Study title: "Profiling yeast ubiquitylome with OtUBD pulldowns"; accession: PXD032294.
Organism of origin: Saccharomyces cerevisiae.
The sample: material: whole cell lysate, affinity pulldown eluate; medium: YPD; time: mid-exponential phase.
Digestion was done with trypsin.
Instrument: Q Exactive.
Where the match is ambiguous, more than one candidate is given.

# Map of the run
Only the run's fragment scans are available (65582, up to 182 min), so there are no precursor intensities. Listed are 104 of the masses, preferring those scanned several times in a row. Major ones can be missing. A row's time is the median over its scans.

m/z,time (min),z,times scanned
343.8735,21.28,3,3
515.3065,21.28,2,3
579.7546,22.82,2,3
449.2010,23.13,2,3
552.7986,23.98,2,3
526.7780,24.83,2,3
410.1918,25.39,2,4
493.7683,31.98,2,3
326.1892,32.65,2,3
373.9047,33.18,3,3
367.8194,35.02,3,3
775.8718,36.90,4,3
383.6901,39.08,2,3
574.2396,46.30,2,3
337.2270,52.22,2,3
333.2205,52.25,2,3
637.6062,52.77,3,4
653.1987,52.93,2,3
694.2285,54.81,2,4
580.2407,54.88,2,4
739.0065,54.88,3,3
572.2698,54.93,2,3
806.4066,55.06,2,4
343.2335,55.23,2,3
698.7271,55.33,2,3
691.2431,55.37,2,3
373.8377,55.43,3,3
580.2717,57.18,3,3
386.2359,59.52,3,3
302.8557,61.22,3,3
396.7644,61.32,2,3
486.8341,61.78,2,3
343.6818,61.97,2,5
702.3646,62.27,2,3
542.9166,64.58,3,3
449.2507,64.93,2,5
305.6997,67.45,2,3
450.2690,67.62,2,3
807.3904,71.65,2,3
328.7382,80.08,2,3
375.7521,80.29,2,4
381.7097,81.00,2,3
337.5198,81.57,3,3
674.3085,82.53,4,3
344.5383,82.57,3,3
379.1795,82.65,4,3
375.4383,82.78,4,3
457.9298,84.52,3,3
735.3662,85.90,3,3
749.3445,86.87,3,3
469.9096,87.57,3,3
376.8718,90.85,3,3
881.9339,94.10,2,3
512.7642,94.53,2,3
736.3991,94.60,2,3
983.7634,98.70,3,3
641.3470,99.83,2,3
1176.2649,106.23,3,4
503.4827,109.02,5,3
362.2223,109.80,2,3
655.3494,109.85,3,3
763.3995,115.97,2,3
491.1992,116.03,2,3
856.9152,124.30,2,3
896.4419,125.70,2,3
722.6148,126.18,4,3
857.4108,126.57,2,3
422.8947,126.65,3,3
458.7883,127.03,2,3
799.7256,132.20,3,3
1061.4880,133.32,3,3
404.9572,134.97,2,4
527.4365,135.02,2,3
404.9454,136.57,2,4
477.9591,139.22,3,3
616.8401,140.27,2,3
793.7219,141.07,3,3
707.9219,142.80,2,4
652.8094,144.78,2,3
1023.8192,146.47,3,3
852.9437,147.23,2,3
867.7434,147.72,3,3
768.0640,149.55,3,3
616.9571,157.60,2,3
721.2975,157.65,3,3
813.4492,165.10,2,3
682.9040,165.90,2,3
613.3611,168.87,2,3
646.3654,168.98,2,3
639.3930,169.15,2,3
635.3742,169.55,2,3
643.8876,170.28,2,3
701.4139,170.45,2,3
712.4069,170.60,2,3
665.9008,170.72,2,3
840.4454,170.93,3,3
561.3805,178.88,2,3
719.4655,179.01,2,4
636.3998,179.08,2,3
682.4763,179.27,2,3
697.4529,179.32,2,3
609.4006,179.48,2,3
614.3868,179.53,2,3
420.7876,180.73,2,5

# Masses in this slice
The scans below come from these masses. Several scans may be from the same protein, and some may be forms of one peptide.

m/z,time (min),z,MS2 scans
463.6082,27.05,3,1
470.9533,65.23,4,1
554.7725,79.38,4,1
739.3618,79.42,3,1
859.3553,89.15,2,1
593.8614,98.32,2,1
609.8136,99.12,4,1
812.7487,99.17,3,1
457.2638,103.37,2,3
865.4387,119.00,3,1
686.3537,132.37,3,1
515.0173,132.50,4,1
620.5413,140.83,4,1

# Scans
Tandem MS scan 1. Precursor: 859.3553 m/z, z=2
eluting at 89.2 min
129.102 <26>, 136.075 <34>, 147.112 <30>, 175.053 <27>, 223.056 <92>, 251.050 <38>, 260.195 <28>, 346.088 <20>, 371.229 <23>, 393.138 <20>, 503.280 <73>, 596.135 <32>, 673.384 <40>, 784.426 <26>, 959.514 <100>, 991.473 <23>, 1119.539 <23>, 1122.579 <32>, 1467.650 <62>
Call: TC[Methylthio]DDDYTGQGIDQLK (very strong)
Assigned peaks: 147.112 y_1+ +K, 260.195 y_2+ +L, 503.280 y_4+ +DQ, 673.384 y_6+ +GI, 959.514 y_9+ +TGQ, 1122.579 y_10+ +Y, 1467.650 y_13+ +DDD, 251.050 b_2+ +TC[Methylthio], 596.135 b_5+ +DDD, 129.102 y_1-H2O+, 371.229 y_3-NH3+, 784.426 y_7-NH3+, 223.056 a_2+, 346.088 int(DDD), 136.075 immonium Y

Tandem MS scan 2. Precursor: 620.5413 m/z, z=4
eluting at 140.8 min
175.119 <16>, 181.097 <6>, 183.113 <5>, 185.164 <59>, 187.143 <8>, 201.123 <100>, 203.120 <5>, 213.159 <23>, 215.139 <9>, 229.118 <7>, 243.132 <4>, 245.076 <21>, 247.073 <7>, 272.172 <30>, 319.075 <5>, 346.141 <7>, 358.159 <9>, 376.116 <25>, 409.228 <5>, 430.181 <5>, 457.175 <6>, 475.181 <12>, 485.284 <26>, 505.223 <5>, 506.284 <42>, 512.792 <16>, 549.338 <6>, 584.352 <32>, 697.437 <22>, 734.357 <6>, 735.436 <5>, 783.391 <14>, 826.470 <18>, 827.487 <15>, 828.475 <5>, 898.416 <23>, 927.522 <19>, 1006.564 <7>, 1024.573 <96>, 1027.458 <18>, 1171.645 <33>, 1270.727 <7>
Call: DIDDFKLTDFEIEDYNPHPR (strong)
Assigned peaks: 175.119 y_1+ +R, 272.172 y_2+ +P, 409.228 y_3+ +H, 506.284 y_4+ +P, 783.391 y_6+ +YN, 898.416 y_7+ +D, 1027.458 y_8+ +E, 229.118 b_2+ +DI, 505.223 y_8-H2O++, 201.123 a_2+, 358.159 int(IED)

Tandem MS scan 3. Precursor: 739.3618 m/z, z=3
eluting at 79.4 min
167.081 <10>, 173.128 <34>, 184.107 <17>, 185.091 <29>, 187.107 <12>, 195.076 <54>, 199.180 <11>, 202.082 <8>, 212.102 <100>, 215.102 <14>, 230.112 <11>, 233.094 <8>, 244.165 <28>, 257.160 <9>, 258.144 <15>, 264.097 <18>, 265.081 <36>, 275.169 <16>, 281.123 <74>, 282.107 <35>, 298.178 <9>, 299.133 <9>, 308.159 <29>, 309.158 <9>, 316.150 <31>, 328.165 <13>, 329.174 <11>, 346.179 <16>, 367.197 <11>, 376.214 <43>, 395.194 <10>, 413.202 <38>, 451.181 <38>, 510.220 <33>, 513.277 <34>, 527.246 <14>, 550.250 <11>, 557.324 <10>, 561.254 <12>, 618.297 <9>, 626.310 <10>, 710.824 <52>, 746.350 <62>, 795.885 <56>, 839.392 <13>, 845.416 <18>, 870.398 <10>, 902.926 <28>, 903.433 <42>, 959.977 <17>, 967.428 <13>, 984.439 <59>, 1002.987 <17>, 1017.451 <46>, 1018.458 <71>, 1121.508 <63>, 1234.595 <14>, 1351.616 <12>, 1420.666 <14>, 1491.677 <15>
Call: NPSLDVVAGELHNNNEHTQK (very strong)
Assigned peaks: 275.169 y_2+ +QK, 376.214 y_3+ +T, 513.277 y_4+ +H, 870.398 y_7+ +NNE, 984.439 y_8+ +N, 1121.508 y_9+ +H, 561.254 y_9++, 1234.595 y_10+ +L, 1420.666 y_12+ +GE, 710.824 y_12++, 1491.677 y_13+ +A, 746.350 y_13++, 795.885 y_14++ +V, 845.416 y_15++ +V, 902.926 y_16++ +D, 1002.987 y_18++ +SL, 212.102 b_2+ +NP, 299.133 b_3+ +S, 527.246 b_5+ +LD, 626.310 b_6+ +V, 257.160 y_2-H2O+, 258.144 y_2-NH3+, 967.428 y_8-NH3+, 195.076 b_2-NH3+, 281.123 b_3-H2O+, 282.107 b_3-NH3+, 395.194 b_4-NH3+, 510.220 b_5-NH3+, 184.107 a_2+, 167.081 int(PS-H2O), 185.091 int(PS), 187.107 int(DV-CO), 215.102 int(DV), 230.112 int(TQ), 316.150 int(SLD), 413.202 int(PSLD), 903.433 y_16++ 13C

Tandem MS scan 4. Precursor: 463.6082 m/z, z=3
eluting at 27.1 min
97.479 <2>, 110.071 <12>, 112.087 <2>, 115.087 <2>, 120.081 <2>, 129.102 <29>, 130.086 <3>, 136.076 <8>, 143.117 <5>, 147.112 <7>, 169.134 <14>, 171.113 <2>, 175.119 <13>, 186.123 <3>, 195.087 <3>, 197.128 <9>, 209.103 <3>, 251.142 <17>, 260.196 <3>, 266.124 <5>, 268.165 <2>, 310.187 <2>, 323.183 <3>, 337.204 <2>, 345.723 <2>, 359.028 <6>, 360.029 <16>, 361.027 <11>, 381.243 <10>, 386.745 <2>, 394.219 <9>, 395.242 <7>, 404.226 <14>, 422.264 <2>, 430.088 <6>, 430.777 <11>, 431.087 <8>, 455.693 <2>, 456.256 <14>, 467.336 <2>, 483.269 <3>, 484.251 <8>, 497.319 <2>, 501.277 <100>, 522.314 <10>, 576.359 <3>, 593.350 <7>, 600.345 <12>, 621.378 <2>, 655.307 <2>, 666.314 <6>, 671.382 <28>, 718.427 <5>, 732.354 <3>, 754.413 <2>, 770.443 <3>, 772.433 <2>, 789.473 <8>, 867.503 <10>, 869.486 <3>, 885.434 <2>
Call: KGHAKPVAVPTQR (very strong)
Assigned peaks: 175.119 y_1+ +R, 404.226 y_3+ +TQ, 501.277 y_4+ +P, 251.142 y_4++, 600.345 y_5+ +V, 671.382 y_6+ +A, 770.443 y_7+ +V, 867.503 y_8+ +P, 186.123 b_2+ +KG, 323.183 b_3+ +H, 394.219 b_4+ +A, 522.314 b_5+ +K, 310.187 b_6++ +P, 789.473 b_8+ +VA, 395.242 b_8++, 483.269 y_4-H2O+, 484.251 y_4-NH3+, 593.350 y_11-H2O++, 143.117 int(VA-CO), 169.134 int(PV-CO), 171.113 int(VA), 195.087 int(GH), 197.128 int(PV), 209.103 int(HA), 266.124 int(GHA), 268.165 int(PVA), 110.071 immonium H, 112.087 immonium R-NH3

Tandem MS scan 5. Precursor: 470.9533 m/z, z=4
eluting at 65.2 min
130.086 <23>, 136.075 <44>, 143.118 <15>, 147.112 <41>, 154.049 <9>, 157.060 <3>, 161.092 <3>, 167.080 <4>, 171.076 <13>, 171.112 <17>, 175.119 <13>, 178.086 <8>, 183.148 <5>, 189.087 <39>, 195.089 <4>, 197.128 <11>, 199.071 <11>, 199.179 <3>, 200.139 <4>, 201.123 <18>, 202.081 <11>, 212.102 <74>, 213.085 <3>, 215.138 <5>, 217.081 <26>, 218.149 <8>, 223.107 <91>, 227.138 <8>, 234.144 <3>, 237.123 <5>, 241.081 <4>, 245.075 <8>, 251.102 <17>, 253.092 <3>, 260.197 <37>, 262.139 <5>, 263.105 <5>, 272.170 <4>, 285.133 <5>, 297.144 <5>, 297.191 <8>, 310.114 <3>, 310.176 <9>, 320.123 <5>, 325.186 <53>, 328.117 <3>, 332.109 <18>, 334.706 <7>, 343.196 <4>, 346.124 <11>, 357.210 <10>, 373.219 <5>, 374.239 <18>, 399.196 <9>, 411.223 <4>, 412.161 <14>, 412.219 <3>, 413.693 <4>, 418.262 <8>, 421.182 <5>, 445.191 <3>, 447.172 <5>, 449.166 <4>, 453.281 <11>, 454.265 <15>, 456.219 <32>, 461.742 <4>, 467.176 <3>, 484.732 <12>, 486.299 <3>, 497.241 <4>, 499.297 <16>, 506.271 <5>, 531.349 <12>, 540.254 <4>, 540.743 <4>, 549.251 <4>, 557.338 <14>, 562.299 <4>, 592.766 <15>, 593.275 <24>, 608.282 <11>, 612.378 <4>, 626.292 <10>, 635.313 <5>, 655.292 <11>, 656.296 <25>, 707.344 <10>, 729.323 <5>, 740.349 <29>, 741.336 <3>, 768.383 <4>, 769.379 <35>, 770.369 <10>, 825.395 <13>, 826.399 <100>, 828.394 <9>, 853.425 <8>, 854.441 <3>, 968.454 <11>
Call: SYSEETSEDIFHGHDK (very strong)
Assigned peaks: 147.112 y_1+ +K, 262.139 y_2+ +D, 399.196 y_3+ +H, 456.219 y_4+ +G, 593.275 y_5+ +H, 297.144 y_5++, 740.349 y_6+ +F, 853.425 y_7+ +I, 968.454 y_8+ +D, 484.732 y_8++, 549.251 y_9++ +E, 592.766 y_10++ +S, 251.102 b_2+ +SY, 467.176 b_4+ +SE, 130.086 y_1-NH3+, 540.254 y_9-H2O++, 540.743 y_9-NH3++, 320.123 b_3-H2O+, 449.166 b_4-H2O+, 223.107 a_2+, 310.114 int(GHD), 332.109 int(SED), 346.124 int(SEE), 445.191 int(SEDI), 447.172 int(SEET), 136.075 immonium Y

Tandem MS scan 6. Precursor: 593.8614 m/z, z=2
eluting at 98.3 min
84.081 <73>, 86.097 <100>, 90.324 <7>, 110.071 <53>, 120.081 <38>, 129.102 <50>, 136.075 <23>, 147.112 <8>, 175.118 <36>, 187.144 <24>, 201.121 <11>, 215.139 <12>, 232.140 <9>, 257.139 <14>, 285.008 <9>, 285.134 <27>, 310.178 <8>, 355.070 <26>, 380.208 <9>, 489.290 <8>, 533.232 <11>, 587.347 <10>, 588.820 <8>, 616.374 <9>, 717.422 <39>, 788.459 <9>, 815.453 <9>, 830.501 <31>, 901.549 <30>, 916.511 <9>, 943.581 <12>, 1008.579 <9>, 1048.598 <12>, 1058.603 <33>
Call: KDILTINLTR (very strong)
Assigned peaks: 175.118 y_1+ +R, 616.374 y_5+, 717.422 y_6+ +T, 830.501 y_7+ +L, 943.581 y_8+ +I, 1058.603 y_9+ +D, 84.081 immonium K-NH3, 86.097 immonium L/I

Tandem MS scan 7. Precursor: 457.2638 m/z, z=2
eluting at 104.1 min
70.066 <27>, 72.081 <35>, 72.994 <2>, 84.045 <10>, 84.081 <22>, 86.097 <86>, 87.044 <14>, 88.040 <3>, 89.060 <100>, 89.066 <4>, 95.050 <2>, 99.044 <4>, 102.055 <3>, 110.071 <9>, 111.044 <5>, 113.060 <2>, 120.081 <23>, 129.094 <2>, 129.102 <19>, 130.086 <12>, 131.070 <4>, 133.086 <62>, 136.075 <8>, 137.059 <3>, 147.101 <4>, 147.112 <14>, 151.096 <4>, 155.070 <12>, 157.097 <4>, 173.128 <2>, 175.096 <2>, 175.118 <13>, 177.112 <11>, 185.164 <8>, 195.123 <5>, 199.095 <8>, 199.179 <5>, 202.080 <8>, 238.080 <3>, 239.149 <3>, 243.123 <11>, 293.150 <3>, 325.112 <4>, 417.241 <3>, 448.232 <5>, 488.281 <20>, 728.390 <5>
Call: unassigned

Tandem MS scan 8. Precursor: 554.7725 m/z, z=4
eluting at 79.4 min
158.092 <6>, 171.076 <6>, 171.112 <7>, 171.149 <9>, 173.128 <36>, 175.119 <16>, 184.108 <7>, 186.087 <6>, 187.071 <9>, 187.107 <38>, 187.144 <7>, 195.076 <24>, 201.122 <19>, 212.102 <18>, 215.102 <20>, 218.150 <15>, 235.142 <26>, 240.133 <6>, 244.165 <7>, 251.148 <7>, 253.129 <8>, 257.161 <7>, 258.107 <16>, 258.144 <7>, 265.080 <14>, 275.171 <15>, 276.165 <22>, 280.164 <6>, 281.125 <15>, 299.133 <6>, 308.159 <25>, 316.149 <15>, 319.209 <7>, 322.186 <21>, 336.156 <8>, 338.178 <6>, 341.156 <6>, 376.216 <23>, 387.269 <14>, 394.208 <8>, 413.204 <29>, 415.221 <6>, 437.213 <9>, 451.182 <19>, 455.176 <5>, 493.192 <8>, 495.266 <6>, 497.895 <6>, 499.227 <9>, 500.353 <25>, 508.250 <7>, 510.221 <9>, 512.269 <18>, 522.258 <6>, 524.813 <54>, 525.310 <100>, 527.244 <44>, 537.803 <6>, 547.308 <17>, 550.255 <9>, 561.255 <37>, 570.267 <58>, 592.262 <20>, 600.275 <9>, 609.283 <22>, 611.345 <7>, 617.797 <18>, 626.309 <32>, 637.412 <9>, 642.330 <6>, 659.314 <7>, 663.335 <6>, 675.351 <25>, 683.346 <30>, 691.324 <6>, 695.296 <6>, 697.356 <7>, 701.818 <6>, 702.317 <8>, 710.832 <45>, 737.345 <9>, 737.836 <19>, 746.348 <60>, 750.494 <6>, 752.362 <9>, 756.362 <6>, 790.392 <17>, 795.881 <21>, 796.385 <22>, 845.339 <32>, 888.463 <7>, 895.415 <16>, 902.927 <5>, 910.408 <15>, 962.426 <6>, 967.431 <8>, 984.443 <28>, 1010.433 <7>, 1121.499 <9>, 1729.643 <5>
Same neutral mass as scan 3, in a different charge state and at about the same time. The peaks in common include scan 3's y_3+, y_8+, y_9+, y_9++, y_12++, y_13++, y_14++ and y_16++.
Call: NPSLDVVAGELHNNNEHTQK (very strong)
Assigned peaks: 275.171 y_2+ +QK, 376.216 y_3+ +T, 756.362 y_6+ +NEH, 984.443 y_8+ +NN, 1121.499 y_9+ +H, 561.255 y_9++, 617.797 y_10++ +L, 710.832 y_12++ +GE, 746.348 y_13++ +A, 497.895 y_13+++, 795.881 y_14++ +V, 902.927 y_16++ +DV, 212.102 b_2+ +NP, 299.133 b_3+ +S, 527.244 b_5+ +LD, 626.309 b_6+ +V, 257.161 y_2-H2O+, 258.144 y_2-NH3+, 495.266 y_4-H2O+, 701.818 y_12-H2O++, 702.317 y_12-NH3++, 737.345 y_13-H2O++, 737.836 y_13-NH3++, 195.076 b_2-NH3+, 281.125 b_3-H2O+, 394.208 b_4-H2O+, 510.221 b_5-NH3+, 609.283 b_6-NH3+, 184.108 a_2+, 258.107 int(AGE), 316.149 int(SLD), 413.204 int(PSLD), 437.213 int(GELH), 512.269 int(PSLDV), 796.385 y_14++ 13C

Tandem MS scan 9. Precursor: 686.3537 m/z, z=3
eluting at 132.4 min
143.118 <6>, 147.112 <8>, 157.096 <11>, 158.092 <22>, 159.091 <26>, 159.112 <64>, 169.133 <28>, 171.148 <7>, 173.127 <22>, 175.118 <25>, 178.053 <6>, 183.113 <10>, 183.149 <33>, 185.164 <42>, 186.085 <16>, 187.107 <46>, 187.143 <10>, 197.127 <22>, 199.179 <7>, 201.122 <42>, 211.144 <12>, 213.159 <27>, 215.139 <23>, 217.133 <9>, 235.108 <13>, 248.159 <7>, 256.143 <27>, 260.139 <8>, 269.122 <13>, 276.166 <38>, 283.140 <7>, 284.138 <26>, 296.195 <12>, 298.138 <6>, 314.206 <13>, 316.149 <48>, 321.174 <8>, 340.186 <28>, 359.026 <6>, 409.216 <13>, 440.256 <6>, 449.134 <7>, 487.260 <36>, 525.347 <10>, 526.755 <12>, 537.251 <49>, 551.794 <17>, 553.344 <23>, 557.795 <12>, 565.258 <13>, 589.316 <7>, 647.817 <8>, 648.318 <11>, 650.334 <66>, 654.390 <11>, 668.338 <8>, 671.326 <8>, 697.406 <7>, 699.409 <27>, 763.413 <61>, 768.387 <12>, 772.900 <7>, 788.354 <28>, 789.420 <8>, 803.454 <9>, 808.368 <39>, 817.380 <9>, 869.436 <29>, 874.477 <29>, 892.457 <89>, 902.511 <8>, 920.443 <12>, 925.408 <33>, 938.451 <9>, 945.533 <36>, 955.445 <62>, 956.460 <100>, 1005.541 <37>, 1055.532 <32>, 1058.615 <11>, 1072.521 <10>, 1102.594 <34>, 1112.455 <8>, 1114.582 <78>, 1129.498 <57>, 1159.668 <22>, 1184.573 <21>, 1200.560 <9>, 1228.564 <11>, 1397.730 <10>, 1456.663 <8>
Call: KKSDAYDFPLEIISESSK (very strong)
Assigned peaks: 147.112 y_1+ +K, 321.174 y_3+ +SS, 537.251 y_5+ +SE, 269.122 y_5++, 650.334 y_6+ +I, 763.413 y_7+ +I, 892.457 y_8+ +E, 1005.541 y_9+ +L, 1102.594 y_10+ +P, 551.794 y_10++, 808.368 b_7+, 955.445 b_8+ +F, 526.755 b_9++ +P, 647.817 b_11++ +LE, 956.460 y_17-NH3++, 296.195 int(IIS-H2O), 314.206 int(IIS), 340.186 int(PLE), 648.318 b_11++ 13C

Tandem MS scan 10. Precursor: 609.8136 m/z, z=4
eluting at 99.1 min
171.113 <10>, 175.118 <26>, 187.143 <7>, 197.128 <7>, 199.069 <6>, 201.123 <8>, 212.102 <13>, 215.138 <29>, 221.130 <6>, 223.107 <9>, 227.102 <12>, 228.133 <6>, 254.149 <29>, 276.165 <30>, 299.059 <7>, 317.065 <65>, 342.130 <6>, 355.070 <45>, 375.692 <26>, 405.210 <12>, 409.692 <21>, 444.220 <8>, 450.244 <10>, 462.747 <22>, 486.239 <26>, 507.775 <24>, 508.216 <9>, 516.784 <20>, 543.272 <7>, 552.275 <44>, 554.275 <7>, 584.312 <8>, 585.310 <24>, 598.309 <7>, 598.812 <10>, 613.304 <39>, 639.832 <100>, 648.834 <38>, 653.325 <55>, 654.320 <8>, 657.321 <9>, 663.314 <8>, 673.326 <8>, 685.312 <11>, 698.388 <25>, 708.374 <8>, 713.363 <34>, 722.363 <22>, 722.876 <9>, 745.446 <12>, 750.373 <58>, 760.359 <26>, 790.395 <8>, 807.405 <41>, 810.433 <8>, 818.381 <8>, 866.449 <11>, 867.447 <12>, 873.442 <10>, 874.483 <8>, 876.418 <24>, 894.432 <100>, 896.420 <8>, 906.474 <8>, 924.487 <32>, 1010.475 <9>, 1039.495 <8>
Call: IQRPLHEGTYTFVSGPTFETR (very strong)
Assigned peaks: 175.118 y_1+ +R, 276.165 y_2+ +T, 405.210 y_3+ +E, 552.275 y_4+ +F, 653.325 y_5+ +T, 750.373 y_6+ +P, 375.692 y_6++, 807.405 y_7+ +G, 894.432 y_8+ +S, 745.446 b_6+, 874.483 b_7+ +E, 516.784 b_9++ +GT, 598.309 b_10++ +Y, 648.834 b_11++ +T, 722.363 b_12++ +F, 876.418 y_8-H2O+, 507.775 b_9-H2O++, 639.832 b_11-H2O++, 713.363 b_12-H2O++, 598.812 b_10++ 13C

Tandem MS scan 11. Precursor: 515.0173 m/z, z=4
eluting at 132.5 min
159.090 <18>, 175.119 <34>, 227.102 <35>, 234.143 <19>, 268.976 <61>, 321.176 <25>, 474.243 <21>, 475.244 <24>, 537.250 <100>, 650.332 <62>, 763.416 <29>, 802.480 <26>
Same neutral mass as scan 9, in a different charge state and at about the same time. Recurring here: that scan's y_3+, y_5+, y_6+ and y_7+.
Call: KKSDAYDFPLEIISESSK (strong)
Assigned peaks: 234.143 y_2+ +SK, 321.176 y_3+ +S, 537.250 y_5+ +SE, 650.332 y_6+ +I, 763.416 y_7+ +I

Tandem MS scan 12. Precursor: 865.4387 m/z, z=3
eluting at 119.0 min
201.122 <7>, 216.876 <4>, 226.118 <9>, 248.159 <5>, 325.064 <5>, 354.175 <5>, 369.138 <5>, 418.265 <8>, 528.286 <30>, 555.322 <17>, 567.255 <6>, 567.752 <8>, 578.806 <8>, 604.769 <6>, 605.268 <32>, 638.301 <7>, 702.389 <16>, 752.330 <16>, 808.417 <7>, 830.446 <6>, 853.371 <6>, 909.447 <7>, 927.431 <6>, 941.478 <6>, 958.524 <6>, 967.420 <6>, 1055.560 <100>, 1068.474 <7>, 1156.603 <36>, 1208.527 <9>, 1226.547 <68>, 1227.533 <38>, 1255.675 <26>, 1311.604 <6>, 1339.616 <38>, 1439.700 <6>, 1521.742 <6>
Call: [Gln->pyro-Glu]-QEQVHFTNTTGIVTPQQFHGLTK (very strong)
Assigned peaks: 248.159 y_2+ +TK, 418.265 y_4+ +GL, 555.322 y_5+ +H, 702.389 y_6+ +F, 830.446 y_7+ +Q, 1055.560 y_9+ +PQ, 528.286 y_9++, 1156.603 y_10+ +T, 578.806 y_10++, 1255.675 y_11+ +V, 369.138 b_3+ +[Gln->pyro-Glu]-QEQ, 605.268 b_5+ +VH, 752.330 b_6+ +F, 853.371 b_7+ +T, 967.420 b_8+ +N, 1068.474 b_9+ +T, 1226.547 b_11+ +TG, 1339.616 b_12+ +I, 201.122 y_4-NH3++, 941.478 y_8-NH3+, 1208.527 b_11-H2O+, 604.769 b_11-H2O++, 1521.742 b_14-H2O+, 226.118 int(PQ), 354.175 int(PQQ), 638.301 int(PQQFH)

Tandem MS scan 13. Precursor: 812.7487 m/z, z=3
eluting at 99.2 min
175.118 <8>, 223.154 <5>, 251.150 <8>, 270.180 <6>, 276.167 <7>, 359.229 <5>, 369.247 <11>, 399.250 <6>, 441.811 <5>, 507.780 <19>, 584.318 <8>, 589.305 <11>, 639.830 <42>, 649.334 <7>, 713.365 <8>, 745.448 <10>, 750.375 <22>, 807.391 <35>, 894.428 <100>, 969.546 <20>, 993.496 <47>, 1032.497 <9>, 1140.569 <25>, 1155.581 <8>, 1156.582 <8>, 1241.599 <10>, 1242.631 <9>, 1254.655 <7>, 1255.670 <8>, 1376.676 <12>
The same neutral mass as scan 10, at another charge and at about the same time. The peaks in common include that scan's b_6+, y_1+, y_2+, y_6+, y_7+ and y_8+.
Call: IQRPLHEGTYTFVSGPTFETR (strong)
Assigned peaks: 175.118 y_1+ +R, 276.167 y_2+ +T, 750.375 y_6+, 807.391 y_7+ +G, 894.428 y_8+ +S, 993.496 y_9+ +V, 1140.569 y_10+ +F, 1241.599 y_11+ +T, 745.448 b_6+, 507.780 b_9-H2O++, 589.305 b_10-H2O++, 639.830 b_11-H2O++, 713.365 b_12-H2O++, 223.154 int(LH-CO), 251.150 int(LH)

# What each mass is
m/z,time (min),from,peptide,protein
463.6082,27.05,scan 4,KGHAKPVAVPTQR,SEC16
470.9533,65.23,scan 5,SYSEETSEDIFHGHDK,SEC16
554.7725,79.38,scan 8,NPSLDVVAGELHNNNEHTQK,SEC16
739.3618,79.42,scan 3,NPSLDVVAGELHNNNEHTQK,SEC16
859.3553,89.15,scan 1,TC[Methylthio]DDDYTGQGIDQLK,CDC21
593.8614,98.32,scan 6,KDILTINLTR,SEC16
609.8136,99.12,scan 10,IQRPLHEGTYTFVSGPTFETR,PNP1
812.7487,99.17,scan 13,IQRPLHEGTYTFVSGPTFETR,PNP1
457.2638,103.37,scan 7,no label,-
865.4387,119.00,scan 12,[Gln->pyro-Glu]-QEQVHFTNTTGIVTPQQFHGLTK,SEC16
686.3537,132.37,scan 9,KKSDAYDFPLEIISESSK,SEC16
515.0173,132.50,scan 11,KKSDAYDFPLEIISESSK,SEC16
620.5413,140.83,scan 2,DIDDFKLTDFEIEDYNPHPR,CDC21

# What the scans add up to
- Scans 1 and 2: 2 peptides of Thymidylate synthase (CDC21, P06785). These scans cover residues 130-144 and 278-297 of its 304 residues.
- Scans 3, 4, 5, 6, 8, 9, 11 and 12: 6 peptides of COPII coat assembly protein SEC16 (SEC16, P48415). These scans cover residues 142-161, 368-383, 568-590, 627-657 and 1371-1380 of its 2195 residues.